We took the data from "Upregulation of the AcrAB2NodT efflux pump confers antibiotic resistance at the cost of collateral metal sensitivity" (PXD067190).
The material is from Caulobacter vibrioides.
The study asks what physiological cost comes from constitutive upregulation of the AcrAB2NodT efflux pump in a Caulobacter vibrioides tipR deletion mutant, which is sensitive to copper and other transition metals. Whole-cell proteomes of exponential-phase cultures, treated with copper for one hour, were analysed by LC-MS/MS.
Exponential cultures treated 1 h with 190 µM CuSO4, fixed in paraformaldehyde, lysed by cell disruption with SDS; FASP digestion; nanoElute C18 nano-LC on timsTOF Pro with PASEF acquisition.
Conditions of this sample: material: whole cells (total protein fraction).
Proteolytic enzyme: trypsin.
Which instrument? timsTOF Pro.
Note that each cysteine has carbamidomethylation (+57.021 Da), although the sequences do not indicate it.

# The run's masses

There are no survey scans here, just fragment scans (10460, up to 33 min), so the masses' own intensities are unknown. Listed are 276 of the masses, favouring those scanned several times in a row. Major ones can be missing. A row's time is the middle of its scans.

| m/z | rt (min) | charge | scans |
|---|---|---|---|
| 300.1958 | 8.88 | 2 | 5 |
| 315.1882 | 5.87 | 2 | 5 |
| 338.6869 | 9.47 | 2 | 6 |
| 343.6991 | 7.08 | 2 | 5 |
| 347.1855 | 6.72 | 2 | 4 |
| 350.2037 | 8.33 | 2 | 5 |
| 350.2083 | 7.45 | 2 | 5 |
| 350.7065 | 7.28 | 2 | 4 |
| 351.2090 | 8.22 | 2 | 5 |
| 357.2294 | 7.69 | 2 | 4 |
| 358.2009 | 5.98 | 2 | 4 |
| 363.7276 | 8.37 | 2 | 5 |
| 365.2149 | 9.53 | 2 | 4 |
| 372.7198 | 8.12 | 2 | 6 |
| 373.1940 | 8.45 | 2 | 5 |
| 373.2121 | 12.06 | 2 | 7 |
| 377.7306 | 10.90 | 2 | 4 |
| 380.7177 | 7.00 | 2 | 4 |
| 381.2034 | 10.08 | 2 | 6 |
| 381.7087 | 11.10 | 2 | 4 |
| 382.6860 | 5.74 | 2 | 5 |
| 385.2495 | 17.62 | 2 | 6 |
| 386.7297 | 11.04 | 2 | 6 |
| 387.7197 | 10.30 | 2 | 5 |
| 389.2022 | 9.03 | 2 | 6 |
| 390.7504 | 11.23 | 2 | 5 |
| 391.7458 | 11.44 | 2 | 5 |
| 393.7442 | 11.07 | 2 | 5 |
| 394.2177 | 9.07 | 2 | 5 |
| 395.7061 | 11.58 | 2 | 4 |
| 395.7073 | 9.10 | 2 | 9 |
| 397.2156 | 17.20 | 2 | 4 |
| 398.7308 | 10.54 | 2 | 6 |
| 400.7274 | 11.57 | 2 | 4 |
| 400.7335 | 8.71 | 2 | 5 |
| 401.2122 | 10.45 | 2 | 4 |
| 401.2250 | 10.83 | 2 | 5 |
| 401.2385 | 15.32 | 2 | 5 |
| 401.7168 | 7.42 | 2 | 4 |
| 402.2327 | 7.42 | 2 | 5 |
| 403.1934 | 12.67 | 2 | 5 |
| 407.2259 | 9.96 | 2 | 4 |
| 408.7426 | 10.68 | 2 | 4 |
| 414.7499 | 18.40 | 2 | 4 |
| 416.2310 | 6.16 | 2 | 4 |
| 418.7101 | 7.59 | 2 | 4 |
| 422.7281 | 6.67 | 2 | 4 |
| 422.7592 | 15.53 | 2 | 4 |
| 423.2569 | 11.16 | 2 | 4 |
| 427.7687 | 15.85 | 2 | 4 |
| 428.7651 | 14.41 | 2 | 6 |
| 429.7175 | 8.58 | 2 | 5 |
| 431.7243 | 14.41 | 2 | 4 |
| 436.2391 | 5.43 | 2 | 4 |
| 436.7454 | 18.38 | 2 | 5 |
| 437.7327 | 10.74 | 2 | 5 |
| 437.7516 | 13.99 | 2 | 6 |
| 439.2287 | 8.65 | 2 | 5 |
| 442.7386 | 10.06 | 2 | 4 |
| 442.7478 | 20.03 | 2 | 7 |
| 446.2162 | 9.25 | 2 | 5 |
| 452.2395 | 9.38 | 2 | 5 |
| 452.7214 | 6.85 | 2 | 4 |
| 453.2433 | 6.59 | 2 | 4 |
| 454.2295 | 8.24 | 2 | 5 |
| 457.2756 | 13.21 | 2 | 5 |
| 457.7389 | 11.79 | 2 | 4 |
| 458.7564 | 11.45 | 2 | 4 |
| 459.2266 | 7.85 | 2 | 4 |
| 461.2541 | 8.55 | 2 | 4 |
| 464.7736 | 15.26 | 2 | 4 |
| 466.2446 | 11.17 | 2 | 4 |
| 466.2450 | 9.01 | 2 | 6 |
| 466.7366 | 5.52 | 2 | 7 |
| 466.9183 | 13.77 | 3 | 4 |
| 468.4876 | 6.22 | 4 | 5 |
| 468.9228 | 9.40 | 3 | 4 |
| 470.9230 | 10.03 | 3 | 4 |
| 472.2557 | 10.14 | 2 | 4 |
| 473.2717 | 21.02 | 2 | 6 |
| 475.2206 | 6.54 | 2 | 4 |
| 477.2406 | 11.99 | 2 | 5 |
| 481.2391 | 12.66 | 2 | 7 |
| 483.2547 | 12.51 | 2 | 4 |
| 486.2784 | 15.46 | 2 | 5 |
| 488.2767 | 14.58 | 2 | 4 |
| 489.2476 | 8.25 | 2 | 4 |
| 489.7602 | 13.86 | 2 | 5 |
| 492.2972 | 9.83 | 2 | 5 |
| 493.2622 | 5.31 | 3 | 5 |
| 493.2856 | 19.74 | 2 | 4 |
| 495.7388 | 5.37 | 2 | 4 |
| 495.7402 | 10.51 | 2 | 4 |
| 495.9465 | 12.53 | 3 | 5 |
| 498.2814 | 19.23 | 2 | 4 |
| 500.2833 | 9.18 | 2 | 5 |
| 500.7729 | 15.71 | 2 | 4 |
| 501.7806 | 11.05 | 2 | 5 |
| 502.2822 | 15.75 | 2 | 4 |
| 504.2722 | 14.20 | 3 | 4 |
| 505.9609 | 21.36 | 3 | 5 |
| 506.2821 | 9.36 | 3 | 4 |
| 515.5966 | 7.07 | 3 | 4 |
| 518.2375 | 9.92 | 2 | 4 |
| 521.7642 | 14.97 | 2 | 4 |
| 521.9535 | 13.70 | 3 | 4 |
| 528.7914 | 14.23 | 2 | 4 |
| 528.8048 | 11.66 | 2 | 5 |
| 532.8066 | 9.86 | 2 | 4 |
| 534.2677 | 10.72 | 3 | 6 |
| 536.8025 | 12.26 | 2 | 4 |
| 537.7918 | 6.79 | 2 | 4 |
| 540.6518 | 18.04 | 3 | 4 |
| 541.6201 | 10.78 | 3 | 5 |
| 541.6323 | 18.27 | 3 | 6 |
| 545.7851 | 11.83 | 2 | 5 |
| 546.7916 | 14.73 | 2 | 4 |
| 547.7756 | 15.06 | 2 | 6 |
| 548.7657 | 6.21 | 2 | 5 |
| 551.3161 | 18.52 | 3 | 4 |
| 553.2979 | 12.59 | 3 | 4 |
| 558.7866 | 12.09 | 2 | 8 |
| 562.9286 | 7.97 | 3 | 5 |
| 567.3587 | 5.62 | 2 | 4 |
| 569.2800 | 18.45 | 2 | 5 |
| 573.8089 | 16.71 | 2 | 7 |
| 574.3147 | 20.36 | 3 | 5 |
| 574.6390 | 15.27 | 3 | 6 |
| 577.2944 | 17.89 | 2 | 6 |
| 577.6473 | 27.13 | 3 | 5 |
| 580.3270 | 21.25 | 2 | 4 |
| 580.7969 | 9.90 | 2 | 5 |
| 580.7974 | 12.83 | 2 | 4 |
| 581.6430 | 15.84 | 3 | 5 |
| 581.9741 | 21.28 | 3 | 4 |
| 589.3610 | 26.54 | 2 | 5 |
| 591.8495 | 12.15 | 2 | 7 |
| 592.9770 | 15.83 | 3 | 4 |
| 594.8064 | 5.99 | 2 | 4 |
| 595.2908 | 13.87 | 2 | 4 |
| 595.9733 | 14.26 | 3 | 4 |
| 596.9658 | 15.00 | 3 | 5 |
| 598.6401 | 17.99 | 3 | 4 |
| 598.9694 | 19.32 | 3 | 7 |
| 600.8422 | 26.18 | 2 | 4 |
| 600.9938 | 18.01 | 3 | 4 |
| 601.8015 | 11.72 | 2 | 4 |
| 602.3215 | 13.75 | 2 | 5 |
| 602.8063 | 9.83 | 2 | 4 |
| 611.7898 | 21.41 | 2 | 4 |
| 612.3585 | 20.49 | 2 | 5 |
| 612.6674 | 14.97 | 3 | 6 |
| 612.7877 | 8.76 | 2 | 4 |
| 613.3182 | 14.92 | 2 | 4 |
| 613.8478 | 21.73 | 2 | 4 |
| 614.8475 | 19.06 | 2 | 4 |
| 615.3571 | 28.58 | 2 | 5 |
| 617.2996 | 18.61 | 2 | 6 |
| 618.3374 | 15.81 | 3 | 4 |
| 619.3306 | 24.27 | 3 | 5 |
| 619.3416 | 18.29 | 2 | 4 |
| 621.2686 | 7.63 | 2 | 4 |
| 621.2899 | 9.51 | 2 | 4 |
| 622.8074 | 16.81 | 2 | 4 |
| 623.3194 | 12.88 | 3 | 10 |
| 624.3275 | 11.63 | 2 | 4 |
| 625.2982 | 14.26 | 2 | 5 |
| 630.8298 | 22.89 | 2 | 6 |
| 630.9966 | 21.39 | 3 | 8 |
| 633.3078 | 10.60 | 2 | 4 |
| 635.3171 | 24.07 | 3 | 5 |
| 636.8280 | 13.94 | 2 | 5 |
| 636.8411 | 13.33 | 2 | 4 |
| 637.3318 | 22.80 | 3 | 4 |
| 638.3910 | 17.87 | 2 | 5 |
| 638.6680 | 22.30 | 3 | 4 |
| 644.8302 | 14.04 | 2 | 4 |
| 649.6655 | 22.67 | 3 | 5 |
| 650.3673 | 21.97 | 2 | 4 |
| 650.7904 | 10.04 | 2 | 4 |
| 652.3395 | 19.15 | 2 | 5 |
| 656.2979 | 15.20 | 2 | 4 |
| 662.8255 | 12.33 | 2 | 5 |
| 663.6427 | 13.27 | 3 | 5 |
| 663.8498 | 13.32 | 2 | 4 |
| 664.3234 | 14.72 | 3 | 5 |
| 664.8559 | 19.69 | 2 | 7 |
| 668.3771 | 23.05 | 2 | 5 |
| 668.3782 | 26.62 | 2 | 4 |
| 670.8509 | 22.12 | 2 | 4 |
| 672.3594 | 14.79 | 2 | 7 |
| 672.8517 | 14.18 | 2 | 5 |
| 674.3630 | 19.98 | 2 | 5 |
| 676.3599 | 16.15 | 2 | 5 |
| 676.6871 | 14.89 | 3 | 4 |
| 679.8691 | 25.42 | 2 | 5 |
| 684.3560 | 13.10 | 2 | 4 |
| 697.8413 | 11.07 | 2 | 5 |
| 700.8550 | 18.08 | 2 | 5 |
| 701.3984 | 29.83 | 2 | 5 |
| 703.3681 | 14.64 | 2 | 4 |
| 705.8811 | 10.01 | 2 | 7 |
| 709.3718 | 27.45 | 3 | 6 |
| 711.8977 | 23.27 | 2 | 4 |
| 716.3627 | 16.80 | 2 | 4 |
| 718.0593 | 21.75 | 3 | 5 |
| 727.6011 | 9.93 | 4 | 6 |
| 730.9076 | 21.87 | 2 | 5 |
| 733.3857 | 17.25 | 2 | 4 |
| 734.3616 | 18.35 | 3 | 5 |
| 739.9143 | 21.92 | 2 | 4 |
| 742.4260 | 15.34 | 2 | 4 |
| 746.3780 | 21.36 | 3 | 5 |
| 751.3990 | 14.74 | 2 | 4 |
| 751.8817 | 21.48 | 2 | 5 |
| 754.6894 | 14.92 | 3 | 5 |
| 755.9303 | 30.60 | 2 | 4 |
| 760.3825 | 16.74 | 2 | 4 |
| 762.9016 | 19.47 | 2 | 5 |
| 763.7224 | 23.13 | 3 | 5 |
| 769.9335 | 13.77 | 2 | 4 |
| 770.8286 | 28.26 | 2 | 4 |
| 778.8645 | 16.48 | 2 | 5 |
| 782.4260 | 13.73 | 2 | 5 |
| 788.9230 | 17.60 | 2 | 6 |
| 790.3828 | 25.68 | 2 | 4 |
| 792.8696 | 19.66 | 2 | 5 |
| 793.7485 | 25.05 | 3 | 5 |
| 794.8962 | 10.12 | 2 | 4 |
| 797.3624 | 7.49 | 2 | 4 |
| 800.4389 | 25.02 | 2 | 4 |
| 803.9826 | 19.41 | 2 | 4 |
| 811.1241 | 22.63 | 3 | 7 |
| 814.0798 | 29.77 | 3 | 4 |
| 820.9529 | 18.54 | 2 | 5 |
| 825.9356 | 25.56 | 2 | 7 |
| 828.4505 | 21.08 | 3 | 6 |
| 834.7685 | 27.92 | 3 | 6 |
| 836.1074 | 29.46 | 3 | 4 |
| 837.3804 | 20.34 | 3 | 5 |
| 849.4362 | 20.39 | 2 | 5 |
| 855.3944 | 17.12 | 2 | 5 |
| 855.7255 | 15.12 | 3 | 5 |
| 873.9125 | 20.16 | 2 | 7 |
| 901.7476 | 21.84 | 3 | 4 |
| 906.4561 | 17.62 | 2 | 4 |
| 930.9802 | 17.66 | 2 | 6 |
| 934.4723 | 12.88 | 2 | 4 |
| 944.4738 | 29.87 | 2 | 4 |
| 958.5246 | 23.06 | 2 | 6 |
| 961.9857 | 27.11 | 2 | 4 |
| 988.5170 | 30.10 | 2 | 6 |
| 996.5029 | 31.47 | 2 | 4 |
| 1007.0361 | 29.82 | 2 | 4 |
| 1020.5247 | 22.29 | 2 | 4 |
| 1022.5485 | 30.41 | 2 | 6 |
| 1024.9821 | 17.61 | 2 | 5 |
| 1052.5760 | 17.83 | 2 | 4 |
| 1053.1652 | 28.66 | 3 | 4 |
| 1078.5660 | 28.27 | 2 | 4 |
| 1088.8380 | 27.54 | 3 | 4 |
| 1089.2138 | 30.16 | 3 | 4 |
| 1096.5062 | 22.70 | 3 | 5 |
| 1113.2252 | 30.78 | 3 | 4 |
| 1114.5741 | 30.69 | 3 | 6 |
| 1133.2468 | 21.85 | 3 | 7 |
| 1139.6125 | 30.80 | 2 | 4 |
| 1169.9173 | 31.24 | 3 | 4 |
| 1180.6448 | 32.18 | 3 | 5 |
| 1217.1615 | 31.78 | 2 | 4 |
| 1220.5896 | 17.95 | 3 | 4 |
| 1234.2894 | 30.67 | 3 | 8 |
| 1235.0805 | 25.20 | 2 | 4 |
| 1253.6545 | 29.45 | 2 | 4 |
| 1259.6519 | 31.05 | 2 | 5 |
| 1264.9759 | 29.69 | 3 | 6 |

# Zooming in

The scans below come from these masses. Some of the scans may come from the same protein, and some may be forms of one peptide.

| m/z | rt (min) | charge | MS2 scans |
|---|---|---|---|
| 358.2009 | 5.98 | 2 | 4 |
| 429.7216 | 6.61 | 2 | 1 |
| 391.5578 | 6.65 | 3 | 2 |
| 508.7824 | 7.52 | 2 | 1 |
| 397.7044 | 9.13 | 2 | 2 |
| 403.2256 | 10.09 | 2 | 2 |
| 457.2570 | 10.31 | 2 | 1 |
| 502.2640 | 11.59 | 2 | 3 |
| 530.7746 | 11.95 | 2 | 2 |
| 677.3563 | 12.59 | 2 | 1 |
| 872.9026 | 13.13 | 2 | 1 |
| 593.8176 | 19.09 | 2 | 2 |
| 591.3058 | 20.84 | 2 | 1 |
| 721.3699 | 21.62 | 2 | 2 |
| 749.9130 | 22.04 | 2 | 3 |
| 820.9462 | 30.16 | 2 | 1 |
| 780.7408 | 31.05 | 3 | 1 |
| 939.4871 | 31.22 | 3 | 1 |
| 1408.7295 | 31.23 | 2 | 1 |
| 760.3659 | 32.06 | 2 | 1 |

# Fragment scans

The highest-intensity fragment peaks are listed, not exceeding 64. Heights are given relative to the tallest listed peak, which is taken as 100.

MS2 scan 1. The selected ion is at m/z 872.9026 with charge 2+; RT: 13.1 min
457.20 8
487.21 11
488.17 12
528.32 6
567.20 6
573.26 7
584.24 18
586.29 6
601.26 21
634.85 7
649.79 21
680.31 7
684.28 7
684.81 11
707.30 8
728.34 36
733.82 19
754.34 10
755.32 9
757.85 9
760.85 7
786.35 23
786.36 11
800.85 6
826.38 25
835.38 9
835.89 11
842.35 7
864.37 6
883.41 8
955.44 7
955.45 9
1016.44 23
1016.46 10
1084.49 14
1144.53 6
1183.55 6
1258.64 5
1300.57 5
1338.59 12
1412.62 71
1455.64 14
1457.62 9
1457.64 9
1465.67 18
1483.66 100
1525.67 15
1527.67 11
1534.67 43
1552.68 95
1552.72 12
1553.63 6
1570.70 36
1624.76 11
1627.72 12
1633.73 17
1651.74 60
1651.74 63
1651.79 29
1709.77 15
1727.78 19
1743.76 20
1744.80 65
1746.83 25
Leading candidate: SGNDNLKPEEVDNASVG (0.99)
Fragment matches: 457.20 is NDNL internal, 488.17 is b5, 573.26 is a6, 584.24 is b6-NH3, 601.26 is b6, 649.79 is b12++, 684.28 is PEEVDN internal, 733.82 is b14-NH3++, 826.38 is b16-H2O++, 835.38 is b16++, 835.89 is b16++ M+1, 955.45 is b9, 1016.46 is y10, 1084.49 is b10, 1144.53 is y11, 1183.55 is b11, 1412.62 is b13, 1465.67 is b14-H2O, 1483.66 is b14, 1552.68 is b15-H2O, 1570.70 is b15, 1651.74 is b16-H2O, 1744.80 is precursor

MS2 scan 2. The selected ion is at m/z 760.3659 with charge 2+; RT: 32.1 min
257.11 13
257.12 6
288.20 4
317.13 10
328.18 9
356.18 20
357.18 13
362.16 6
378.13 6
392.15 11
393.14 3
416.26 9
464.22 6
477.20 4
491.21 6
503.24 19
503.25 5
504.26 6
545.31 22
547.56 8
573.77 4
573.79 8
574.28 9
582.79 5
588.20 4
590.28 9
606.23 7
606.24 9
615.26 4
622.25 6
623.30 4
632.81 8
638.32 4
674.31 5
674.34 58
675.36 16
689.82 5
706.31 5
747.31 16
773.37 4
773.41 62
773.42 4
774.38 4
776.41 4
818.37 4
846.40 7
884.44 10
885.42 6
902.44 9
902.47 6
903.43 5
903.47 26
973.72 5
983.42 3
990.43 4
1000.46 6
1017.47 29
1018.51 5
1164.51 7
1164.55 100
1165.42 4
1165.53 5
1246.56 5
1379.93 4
Leading candidate: (ac)-VDVFDEVEEQLR (0.99)
Fragment matches: 257.12 is b2, 328.18 is a3, 356.18 is b3, 392.15 is FDE internal, 416.26 is y3, 477.20 is DVFD internal, 503.25 is b4, 545.31 is y4, 573.77 is y9-H2O++, 574.28 is y9-NH3++, 582.79 is y9++, 623.30 is y10-H2O++, 674.34 is y5, 689.82 is y11++, 747.31 is b6, 773.42 is y6, 846.40 is b7, 884.44 is y7-H2O, 885.42 is y7-NH3, 902.47 is y7, 1000.46 is y8-NH3, 1017.47 is y8, 1164.55 is y9

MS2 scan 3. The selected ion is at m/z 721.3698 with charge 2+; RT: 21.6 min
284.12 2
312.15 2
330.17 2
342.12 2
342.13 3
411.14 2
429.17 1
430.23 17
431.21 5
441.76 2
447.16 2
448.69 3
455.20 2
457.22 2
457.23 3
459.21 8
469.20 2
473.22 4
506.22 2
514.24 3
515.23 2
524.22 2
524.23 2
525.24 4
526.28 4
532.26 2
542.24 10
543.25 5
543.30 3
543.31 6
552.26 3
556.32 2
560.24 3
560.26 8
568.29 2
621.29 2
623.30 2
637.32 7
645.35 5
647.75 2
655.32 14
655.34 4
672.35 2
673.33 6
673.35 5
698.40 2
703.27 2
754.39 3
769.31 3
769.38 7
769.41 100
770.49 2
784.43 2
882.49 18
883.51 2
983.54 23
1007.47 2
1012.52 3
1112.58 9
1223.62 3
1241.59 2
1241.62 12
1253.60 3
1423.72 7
Leading candidate: SIEETLPELPDAK (0.99)
Fragment matches: 284.12 is PDA internal, 312.15 is b3-H2O, 330.17 is b3, 430.23 is y4, 441.76 is y8++, 459.21 is b4, 473.22 is IEET internal, 526.28 is y5-NH3, 532.26 is a5, 542.24 is b5-H2O, 543.31 is y5, 552.26 is PELPD internal, 560.26 is b5, 623.30 is PELPDA internal, 655.32 is b6-H2O, 672.35 is y6, 673.33 is b6, 769.41 is y7, 882.49 is y8, 983.54 is y9, 1012.52 is b9, 1112.58 is y10, 1223.62 is y11-H2O, 1241.62 is y11

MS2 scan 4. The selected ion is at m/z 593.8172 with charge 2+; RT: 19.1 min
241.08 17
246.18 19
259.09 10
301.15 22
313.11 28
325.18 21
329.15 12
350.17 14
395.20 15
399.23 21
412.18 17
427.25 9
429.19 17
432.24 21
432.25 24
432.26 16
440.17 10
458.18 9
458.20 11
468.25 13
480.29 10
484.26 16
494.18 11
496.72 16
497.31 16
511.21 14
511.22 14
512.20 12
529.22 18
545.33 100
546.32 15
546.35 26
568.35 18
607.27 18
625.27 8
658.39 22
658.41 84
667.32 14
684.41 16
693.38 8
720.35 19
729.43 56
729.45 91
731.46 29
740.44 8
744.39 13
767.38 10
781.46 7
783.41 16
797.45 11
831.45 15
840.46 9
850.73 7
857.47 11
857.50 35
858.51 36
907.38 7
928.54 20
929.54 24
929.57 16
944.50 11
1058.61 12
Leading candidate: EEAQALLADVK (0.99)
Fragment matches: 241.08 is b2-H2O, 246.18 is y2, 432.25 is y4, 458.18 is b4, 511.21 is b5-H2O, 512.20 is b5-NH3, 529.22 is b5, 545.33 is y5, 625.27 is b6-NH3, 658.41 is y6, 729.45 is y7, 857.50 is y8, 858.51 is y8 M+1, 928.54 is y9

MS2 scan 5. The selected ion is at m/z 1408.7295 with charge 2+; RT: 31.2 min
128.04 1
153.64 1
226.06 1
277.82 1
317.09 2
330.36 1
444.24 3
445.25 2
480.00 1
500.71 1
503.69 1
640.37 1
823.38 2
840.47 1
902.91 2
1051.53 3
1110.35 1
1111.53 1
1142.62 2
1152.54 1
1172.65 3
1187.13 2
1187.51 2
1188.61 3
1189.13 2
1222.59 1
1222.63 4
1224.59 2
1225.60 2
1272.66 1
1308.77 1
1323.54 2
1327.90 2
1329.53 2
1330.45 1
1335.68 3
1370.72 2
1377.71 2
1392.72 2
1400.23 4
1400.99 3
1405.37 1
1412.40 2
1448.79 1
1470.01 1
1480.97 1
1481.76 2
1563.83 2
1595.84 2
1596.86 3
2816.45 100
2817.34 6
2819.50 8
Leading candidate: TTGALPVTVVGEQDIIATGAVSGDELFR (0.90)
Fragment matches: 444.24 is b5, 640.37 is b7, 823.38 is y7, 840.47 is b9, 1187.13 is y23++, 1222.59 is y12, 1335.68 is y13, 1400.23 is precursor-NH3++, 1448.79 is y14, 1481.76 is b15, 1563.83 is y15, 2816.45 is precursor

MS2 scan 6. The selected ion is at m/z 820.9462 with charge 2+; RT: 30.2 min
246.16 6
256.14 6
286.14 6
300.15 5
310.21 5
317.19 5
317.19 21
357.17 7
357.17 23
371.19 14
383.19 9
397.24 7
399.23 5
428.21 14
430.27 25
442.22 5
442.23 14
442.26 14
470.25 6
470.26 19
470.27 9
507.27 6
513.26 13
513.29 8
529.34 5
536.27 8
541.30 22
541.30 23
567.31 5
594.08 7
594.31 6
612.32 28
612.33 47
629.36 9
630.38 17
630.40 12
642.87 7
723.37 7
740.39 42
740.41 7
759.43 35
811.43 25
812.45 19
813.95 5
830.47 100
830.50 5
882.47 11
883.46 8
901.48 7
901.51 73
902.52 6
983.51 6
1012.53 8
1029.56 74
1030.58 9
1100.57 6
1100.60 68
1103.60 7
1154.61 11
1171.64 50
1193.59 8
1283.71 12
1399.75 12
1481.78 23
Leading candidate: AAVDLAAQAAETVLAAR (0.99)
Fragment matches: 246.16 is y2, 286.14 is AVD internal, 300.15 is DLA internal, 317.19 is y3, 357.17 is b4, 371.19 is DLAA internal, 430.27 is y4, 442.26 is a5, 470.26 is b5, 529.34 is y5, 541.30 is b6, 612.33 is b7, 630.40 is y6, 642.87 is y13++, 723.37 is b8-NH3, 740.39 is b8, 759.43 is y7, 811.43 is b9, 812.45 is precursor-NH3++, 830.47 is y8, 882.47 is b10, 901.51 is y9, 1012.53 is y10-NH3, 1029.56 is y10, 1100.60 is y11, 1154.61 is y12-NH3, 1171.64 is y12, 1193.59 is b13-H2O, 1399.75 is y14, 1481.78 is y15-NH3

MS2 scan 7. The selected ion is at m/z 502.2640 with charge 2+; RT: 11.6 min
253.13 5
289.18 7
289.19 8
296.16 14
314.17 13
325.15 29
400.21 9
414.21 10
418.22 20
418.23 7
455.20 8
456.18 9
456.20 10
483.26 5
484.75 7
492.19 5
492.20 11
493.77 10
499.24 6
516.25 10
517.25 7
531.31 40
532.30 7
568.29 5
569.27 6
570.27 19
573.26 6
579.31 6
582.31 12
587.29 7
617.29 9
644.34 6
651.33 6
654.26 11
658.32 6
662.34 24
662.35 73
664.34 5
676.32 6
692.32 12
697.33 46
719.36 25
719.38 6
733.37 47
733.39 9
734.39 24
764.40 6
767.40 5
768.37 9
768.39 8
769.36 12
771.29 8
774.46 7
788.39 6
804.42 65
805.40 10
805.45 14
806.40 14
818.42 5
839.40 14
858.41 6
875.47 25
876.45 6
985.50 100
Leading candidate: QAAAMLEAAK (0.99)
Fragment matches: 253.13 is b3-H2O, 289.19 is y3, 314.17 is LEA internal, 325.15 is b4-NH3, 400.21 is y4-H2O, 418.23 is y4, 455.20 is b5-H2O, 456.20 is b5-NH3, 531.31 is y5, 568.29 is b6-H2O, 569.27 is b6-NH3, 644.34 is y6-H2O, 662.35 is y6, 697.33 is b7-H2O, 733.39 is y7, 768.37 is b8-H2O, 769.36 is b8-NH3, 804.42 is y8, 839.40 is b9-H2O, 875.47 is y9

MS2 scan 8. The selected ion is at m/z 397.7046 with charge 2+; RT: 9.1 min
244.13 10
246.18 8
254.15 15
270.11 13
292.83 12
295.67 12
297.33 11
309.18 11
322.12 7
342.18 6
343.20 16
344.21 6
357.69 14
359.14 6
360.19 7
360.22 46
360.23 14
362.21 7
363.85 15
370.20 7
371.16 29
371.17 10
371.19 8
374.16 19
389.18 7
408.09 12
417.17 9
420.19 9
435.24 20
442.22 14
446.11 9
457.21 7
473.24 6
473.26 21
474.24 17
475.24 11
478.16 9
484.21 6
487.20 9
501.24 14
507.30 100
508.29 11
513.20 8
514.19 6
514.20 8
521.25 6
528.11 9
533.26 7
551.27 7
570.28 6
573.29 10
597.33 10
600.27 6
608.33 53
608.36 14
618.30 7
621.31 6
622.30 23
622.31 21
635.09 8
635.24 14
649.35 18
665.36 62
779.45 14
Leading candidate: EGTFNVK (0.98)
Fragment matches: 246.18 is y2, 254.15 is y4++, 270.11 is b3-H2O, 295.67 is y5-H2O++, 343.20 is y3-NH3, 360.22 is y3, 417.17 is b4-H2O, 420.19 is GTFN internal, 507.30 is y4, 608.33 is y5, 665.36 is y6

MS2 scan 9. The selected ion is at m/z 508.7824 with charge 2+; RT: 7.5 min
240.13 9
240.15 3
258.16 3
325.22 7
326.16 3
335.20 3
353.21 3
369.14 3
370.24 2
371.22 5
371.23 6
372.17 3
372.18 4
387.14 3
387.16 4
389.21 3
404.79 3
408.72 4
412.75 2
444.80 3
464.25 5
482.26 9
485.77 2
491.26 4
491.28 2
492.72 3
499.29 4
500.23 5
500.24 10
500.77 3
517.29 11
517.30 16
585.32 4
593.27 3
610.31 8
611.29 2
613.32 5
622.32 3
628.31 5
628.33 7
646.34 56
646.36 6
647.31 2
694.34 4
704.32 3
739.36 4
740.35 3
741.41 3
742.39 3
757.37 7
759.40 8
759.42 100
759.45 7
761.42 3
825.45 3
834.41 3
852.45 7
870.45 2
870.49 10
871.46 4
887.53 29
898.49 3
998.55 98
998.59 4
Leading candidate: EKLEEQIK (0.99)
Fragment matches: 240.13 is b2-H2O, 371.23 is b3, 372.18 is LEE internal, 482.26 is b4-H2O, 499.29 is y4-H2O, 517.30 is y4, 611.29 is b5-H2O, 628.33 is y5-H2O, 646.34 is y5, 739.36 is b6-H2O, 740.35 is b6-NH3, 741.41 is y6-H2O, 742.39 is y6-NH3, 757.37 is b6, 759.42 is y6, 852.45 is b7-H2O, 870.45 is b7, 870.49 is y7-NH3, 887.53 is y7

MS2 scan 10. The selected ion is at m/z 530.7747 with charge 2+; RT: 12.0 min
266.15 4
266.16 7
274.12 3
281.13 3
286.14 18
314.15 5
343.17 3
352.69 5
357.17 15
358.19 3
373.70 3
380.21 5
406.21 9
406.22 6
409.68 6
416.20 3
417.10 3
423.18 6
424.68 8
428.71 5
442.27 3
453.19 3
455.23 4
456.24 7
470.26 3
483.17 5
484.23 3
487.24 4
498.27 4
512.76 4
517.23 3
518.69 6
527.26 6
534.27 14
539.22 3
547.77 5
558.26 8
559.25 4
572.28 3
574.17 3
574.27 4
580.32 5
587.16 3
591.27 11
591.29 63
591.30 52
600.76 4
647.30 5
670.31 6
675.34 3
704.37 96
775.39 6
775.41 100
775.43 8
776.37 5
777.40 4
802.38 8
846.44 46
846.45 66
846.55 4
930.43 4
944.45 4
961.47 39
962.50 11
Leading candidate: VDAAIGQMGAK (0.99)
Fragment matches: 286.14 is b3, 352.69 is y7++, 357.17 is b4, 406.22 is y4, 470.26 is b5, 534.27 is y5, 574.27 is y6-NH3, 591.30 is y6, 704.37 is y7, 775.41 is y8, 846.45 is y9, 944.45 is y10-NH3, 961.47 is y10

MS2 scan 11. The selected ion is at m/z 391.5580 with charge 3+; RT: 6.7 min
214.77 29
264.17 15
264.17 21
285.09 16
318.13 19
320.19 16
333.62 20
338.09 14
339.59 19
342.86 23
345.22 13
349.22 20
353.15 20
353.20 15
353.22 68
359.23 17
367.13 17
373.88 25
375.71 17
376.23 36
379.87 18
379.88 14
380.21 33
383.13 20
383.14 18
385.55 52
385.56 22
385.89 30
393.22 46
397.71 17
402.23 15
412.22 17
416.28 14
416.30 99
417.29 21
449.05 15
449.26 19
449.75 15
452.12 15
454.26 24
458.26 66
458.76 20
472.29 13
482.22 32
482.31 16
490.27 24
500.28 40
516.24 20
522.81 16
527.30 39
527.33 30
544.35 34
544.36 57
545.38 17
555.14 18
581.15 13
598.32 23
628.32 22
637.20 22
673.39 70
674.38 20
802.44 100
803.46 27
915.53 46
Relative to scan 9, this peptide measures about 156.10 Da heavier. Moved by the same mass: that scan's y4 to 673.39 (y5 here), y5 to 802.44 (y6 here), y6 to 915.53 (y7 here).
Leading candidate: EKLEEQIKR (0.98)
Fragment matches: 264.17 is y4-NH3++, 353.22 is b3-H2O, 385.56 is precursor-H2O+++, 385.89 is precursor-NH3+++, 416.30 is y3, 449.26 is y7-H2O++, 449.75 is y7-NH3++, 458.26 is y7++, 500.28 is b4, 527.33 is y4-NH3, 544.36 is y4, 673.39 is y5, 802.44 is y6, 915.53 is y7

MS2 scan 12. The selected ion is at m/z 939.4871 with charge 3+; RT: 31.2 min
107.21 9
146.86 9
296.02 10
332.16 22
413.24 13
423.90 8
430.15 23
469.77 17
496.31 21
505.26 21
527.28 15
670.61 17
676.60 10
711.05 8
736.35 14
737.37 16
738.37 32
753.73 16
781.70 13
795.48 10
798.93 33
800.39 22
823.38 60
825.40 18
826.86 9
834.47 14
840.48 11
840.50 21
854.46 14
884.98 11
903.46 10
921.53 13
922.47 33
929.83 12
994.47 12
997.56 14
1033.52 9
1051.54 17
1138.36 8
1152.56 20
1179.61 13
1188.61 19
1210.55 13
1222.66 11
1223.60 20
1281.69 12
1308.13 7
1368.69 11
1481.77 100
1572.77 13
Same neutral mass as scan 5, in a different charge state and at about the same time. Shared peaks include that scan's b9, b15 and y7.
Leading candidate: TTGALPVTVVGEQDIIATGAVSGDELFR (0.60)
Fragment matches: 413.24 is DIIA internal, 496.31 is PVTVV internal, 736.35 is y6, 823.38 is y7, 840.48 is b9, 921.53 is b10-H2O, 922.47 is y8, 1368.69 is b14, 1481.77 is b15

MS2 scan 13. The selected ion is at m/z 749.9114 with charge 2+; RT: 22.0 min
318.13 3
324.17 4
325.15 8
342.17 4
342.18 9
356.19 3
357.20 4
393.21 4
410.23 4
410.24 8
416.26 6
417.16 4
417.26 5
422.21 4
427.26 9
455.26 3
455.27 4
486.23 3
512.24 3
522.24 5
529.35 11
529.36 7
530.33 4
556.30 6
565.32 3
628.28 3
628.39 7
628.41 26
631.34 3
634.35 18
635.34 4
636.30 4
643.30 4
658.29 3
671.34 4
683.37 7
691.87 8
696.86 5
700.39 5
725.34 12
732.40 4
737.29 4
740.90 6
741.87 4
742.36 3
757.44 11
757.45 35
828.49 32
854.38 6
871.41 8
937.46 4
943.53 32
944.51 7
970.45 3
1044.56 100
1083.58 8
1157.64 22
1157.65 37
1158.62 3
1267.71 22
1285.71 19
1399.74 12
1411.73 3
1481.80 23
Leading candidate: VNQLTDAEVLQIR (0.99)
Fragment matches: 324.17 is b3-H2O, 325.15 is b3-NH3, 342.18 is b3, 356.19 is NQL internal, 416.26 is y3, 417.16 is TDAE internal, 455.26 is b4, 529.35 is y4, 556.30 is b5, 628.41 is y5, 634.35 is y11-H2O++, 671.34 is b6, 691.87 is y12-NH3++, 700.39 is y12++, 725.34 is b7-NH3, 740.90 is precursor-H2O++, 742.36 is b7, 757.45 is y6, 828.49 is y7, 854.38 is b8-NH3, 871.41 is b8, 943.53 is y8, 1044.56 is y9, 1083.58 is b10, 1157.65 is y10, 1267.71 is y11-H2O, 1285.71 is y11, 1399.74 is y12

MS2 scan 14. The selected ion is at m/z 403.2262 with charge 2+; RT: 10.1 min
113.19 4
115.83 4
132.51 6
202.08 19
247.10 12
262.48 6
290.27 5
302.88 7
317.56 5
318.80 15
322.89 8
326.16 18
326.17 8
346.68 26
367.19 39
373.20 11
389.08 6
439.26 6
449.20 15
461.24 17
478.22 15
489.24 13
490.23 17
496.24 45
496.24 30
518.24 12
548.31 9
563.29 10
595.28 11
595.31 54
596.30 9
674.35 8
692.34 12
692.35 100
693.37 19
Leading candidate: IPVEYGK (0.98)
Fragment matches: 326.17 is PVE internal, 346.68 is y6++, 367.19 is y3, 439.26 is b4, 478.22 is y4-H2O, 496.24 is y4, 595.31 is y5, 674.35 is y6-H2O, 692.35 is y6

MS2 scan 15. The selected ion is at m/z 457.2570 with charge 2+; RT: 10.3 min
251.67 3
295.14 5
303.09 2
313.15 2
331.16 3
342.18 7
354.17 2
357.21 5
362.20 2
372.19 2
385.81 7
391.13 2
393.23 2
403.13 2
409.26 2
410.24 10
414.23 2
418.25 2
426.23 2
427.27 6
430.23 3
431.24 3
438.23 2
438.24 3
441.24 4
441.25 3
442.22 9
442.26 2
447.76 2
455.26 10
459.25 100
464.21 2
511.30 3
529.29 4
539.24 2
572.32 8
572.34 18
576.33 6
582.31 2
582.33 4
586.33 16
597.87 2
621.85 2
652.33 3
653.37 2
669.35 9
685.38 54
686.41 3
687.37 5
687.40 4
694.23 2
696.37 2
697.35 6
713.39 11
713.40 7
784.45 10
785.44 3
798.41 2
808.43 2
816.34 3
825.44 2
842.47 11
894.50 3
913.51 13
Leading candidate: AGVNIPTNK (0.99)
Fragment matches: 342.18 is b4, 362.20 is y3, 393.23 is y7++, 441.25 is y4-H2O, 442.22 is y4-NH3, 455.26 is b5, 459.25 is y4, 572.34 is y5, 669.35 is y6-NH3, 785.44 is y7, 825.44 is y8-NH3, 842.47 is y8, 913.51 is precursor

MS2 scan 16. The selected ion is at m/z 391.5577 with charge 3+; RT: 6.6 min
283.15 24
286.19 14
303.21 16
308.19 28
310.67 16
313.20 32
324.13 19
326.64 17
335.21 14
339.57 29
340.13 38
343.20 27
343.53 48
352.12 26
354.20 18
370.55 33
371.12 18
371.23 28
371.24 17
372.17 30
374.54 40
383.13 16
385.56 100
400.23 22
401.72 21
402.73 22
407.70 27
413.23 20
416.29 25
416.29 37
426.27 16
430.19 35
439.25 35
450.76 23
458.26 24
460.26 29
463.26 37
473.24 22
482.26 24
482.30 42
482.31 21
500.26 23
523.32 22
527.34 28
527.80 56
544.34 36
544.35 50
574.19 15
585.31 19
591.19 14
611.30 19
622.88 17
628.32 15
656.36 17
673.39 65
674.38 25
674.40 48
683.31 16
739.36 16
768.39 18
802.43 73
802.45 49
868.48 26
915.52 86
Same precursor as scan 11 and at about the same time. Recurring here: that scan's b4, y3, y4, y5, y6 and y7.
Leading candidate: EKLEEQIKR (0.99)
Fragment matches: 286.19 is y2-NH3, 354.20 is b3-NH3, 371.23 is b3, 385.56 is precursor-H2O+++, 401.72 is y6++, 416.29 is y3, 482.26 is b4-H2O, 500.26 is b4, 544.35 is y4, 611.30 is b5-H2O, 656.36 is y5-NH3, 673.39 is y5, 739.36 is b6-H2O, 802.45 is y6, 915.52 is y7

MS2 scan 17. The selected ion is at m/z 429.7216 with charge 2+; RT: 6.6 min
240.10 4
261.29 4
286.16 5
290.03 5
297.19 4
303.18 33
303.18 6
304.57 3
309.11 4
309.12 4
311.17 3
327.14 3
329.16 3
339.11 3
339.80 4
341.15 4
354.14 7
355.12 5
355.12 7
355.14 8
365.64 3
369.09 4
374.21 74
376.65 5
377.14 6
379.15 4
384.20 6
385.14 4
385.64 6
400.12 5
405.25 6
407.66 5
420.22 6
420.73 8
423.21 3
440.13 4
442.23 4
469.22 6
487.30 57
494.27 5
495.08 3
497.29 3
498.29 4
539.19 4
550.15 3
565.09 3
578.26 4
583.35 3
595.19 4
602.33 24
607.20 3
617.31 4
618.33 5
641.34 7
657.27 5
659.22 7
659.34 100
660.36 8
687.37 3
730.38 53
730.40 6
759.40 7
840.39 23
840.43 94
Leading candidate: QAGDLAGAR (0.99)
Fragment matches: 240.10 is b3-NH3, 303.18 is y3, 354.14 is b4-H2O, 355.12 is b4-NH3, 374.21 is y4, 487.30 is y5, 602.33 is y6, 659.34 is y7, 730.38 is y8

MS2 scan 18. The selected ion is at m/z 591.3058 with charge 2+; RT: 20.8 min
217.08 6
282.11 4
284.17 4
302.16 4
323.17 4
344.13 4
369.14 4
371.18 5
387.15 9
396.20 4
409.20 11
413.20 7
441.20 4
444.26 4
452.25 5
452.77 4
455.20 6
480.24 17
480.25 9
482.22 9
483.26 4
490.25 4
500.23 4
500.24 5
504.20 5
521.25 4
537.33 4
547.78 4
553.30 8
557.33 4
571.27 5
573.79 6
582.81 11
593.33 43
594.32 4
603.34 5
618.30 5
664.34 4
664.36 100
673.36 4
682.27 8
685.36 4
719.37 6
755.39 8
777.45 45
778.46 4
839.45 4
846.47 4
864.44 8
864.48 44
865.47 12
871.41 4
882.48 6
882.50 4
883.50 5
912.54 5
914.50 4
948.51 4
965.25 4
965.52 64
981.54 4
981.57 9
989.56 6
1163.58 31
Leading candidate: SETSLALADFK (0.99)
Fragment matches: 217.08 is b2, 387.15 is b4-H2O, 409.20 is y3, 480.25 is y4, 483.26 is y9++, 500.24 is b5-H2O, 571.27 is b6-H2O, 593.33 is y5, 664.36 is y6, 755.39 is b8-H2O, 777.45 is y7, 846.47 is y8-H2O, 864.48 is y8, 948.51 is y9-NH3, 965.52 is y9

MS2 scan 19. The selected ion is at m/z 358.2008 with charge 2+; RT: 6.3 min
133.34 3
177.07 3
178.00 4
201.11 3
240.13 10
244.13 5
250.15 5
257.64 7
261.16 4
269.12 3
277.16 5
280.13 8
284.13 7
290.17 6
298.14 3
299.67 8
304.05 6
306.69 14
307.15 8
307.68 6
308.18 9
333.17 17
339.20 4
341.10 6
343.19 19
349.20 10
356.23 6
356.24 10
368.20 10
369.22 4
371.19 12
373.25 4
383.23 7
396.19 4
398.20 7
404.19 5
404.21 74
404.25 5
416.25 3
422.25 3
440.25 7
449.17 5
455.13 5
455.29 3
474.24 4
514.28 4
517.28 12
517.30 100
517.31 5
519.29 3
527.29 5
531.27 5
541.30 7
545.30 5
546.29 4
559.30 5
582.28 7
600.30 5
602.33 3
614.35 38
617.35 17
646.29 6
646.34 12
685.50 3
Leading candidate: TPLAGEK (0.95)
Fragment matches: 307.68 is y6++, 333.17 is y3, 349.20 is precursor-H2O++, 371.19 is LAGE internal, 383.23 is b4, 404.21 is y4, 422.25 is b5-H2O, 440.25 is b5, 517.30 is y5, 614.35 is y6

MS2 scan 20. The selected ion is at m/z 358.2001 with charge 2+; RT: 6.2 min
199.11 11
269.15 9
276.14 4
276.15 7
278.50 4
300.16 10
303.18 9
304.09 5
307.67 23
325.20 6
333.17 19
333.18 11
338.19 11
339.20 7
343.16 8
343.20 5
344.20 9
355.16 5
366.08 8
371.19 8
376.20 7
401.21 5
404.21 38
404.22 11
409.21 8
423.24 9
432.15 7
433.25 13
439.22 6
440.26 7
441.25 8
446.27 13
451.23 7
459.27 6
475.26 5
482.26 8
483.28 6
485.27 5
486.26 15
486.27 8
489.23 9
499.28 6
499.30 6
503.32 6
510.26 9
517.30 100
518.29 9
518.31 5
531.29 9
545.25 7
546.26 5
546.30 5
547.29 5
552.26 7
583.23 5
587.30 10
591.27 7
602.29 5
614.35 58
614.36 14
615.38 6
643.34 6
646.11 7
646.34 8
Same precursor as scan 19 and at about the same time. Shared peaks include that scan's b5, y3, y4, y5, y6 and y6++.
Leading candidate: TPLAGEK (0.98)
Fragment matches: 199.11 is b2, 276.15 is y2, 307.67 is y6++, 333.18 is y3, 404.21 is y4, 440.26 is b5, 499.28 is y5-H2O, 517.30 is y5, 614.35 is y6

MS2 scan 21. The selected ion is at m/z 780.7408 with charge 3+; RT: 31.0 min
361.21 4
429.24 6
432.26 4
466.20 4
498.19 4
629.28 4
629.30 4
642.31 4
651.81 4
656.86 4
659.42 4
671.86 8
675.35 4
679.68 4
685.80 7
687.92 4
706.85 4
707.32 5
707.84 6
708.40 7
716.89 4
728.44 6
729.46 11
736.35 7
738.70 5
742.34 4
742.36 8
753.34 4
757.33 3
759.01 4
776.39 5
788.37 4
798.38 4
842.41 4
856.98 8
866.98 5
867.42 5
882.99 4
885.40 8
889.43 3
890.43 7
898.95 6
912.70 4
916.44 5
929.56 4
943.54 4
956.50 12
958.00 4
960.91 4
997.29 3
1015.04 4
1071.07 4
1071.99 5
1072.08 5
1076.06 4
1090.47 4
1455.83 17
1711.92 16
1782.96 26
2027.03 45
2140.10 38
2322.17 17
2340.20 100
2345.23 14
Leading candidate: AELDEAQQLREEAQALLADVK (0.95); else AELDEAQQLREEAQGLLAEVK (0.05)
Another sequence also explains some of the peaks.
Fragment matches for the leading candidate: 361.21 is y3, 629.28 is b6, 642.31 is b11++, 671.86 is y12++, 706.85 is b12++, 729.46 is y7, 742.36 is b13++, 757.33 is b7, 882.99 is y16-H2O++, 885.40 is b8, 889.43 is b16-H2O++, 956.50 is y17++, 1455.83 is y13, 1711.92 is y15, 1782.96 is y16, 2027.03 is y18, 2140.10 is y19, 2340.20 is precursor

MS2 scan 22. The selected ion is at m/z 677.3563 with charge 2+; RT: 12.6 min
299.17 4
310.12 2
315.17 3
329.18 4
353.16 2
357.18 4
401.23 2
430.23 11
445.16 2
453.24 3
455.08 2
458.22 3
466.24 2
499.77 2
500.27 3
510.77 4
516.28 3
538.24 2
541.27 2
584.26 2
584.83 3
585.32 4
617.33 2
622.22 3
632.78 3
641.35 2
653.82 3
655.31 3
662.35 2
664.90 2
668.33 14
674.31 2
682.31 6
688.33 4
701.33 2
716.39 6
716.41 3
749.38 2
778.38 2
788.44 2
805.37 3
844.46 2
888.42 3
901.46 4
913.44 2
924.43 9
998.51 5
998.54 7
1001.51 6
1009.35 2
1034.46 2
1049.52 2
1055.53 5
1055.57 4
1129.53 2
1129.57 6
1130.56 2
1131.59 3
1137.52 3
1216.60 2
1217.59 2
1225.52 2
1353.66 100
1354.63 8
Leading candidate: not identified
A peptide near this m/z would explain some peaks: HSGALSELEPDAK, 2+, precursor 677.33. Ions: 353.16 is b4, 430.23 is y4, 466.24 is b5, 1001.51 is y9, 1129.57 is y11

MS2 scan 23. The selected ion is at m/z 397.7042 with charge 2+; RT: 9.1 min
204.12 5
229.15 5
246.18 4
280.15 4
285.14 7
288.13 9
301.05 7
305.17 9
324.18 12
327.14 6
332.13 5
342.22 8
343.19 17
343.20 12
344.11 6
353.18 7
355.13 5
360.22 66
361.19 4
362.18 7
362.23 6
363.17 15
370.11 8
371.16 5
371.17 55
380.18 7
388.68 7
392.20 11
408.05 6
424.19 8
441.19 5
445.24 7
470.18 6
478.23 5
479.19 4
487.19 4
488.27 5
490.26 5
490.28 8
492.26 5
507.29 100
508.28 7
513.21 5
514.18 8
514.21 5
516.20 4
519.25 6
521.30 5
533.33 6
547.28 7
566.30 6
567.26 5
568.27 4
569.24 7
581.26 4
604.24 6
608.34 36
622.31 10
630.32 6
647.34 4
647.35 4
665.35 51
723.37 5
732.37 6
The same precursor as scan 8 and at about the same time. Shared peaks include that scan's y2, y3, y4, y5 and y6.
Leading candidate: EGTFNVK (0.99)
Fragment matches: 229.15 is y2-NH3, 246.18 is y2, 324.18 is y6-H2O++, 343.20 is y3-NH3, 360.22 is y3, 490.26 is y4-NH3, 507.29 is y4, 608.34 is y5, 665.35 is y6

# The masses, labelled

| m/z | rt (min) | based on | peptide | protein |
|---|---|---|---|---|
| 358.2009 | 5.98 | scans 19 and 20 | TPLAGEK | Ancillary SecYEG translocon subunit/Cell division coordinator CpoB TPR domain-containing protein (Q9A7R8) |
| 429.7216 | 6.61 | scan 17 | QAGDLAGAR | Ancillary SecYEG translocon subunit/Cell division coordinator CpoB TPR domain-containing protein (Q9A7R8) |
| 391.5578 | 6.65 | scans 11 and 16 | EKLEEQIKR | atpF |
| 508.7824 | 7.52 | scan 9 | EKLEEQIK | atpF |
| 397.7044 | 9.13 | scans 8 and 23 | EGTFNVK | TonB-dependent receptor (Q9A9J7) |
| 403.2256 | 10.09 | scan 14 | IPVEYGK | TonB-dependent receptor (Q9A9J7) |
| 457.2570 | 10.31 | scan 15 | AGVNIPTNK | rpsM |
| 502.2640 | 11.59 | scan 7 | QAAAMLEAAK | atpF |
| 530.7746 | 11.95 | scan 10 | VDAAIGQMGAK | atpF |
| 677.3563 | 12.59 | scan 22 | unknown | - |
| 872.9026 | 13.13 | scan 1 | SGNDNLKPEEVDNASVG | TonB-dependent receptor (Q9A9J7) |
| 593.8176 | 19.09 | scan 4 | EEAQALLADVK | atpF |
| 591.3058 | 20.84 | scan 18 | SETSLALADFK | TonB-dependent receptor (Q9A9J7) |
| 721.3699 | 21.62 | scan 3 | SIEETLPELPDAK | gatB |
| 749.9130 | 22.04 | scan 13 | VNQLTDAEVLQIR | rpsM |
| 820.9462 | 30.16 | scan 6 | AAVDLAAQAAETVLAAR | atpF |
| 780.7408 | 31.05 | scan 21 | AELDEAQQLREEAQALLADVK | atpF |
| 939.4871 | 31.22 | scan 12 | TTGALPVTVVGEQDIIATGAVSGDELFR (uncertain) | TonB-dependent receptor (Q9A9J7), if the peptide is right |
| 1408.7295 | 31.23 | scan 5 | TTGALPVTVVGEQDIIATGAVSGDELFR | TonB-dependent receptor (Q9A9J7) |
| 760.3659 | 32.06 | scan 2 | (ac)-VDVFDEVEEQLR | Ancillary SecYEG translocon subunit/Cell division coordinator CpoB TPR domain-containing protein (Q9A7R8) |

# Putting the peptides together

- Scans 1, 5, 8, 14, 18 and 23: 5 peptides of TonB-dependent receptor (CC_0983, Q9A9J7). These scans cover residues 206-233, 358-364, 690-700, 880-896 and 904-910 of its 1156 residues. Scan 12 may belong here too.
- Scans 2, 17, 19 and 20: 3 peptides of Ancillary SecYEG translocon subunit/Cell division coordinator CpoB TPR domain-containing protein (CC_1652, Q9A7R8). These scans cover residues 2-13, 153-159 and 176-184 of its 250 residues.
- Scans 4, 6, 7, 9, 10, 11, 16 and 21: 7 peptides of ATP synthase subunit b (atpF, Q9AB66). These scans cover residues 50-70, 79-88, 100-108, 131-147 and 157-167 of its 169 residues.
- Scans 13 and 15: 2 peptides of Small ribosomal subunit protein uS13 (rpsM, Q9A8T1). These scans cover residues 5-13 and 45-57 of its 122 residues.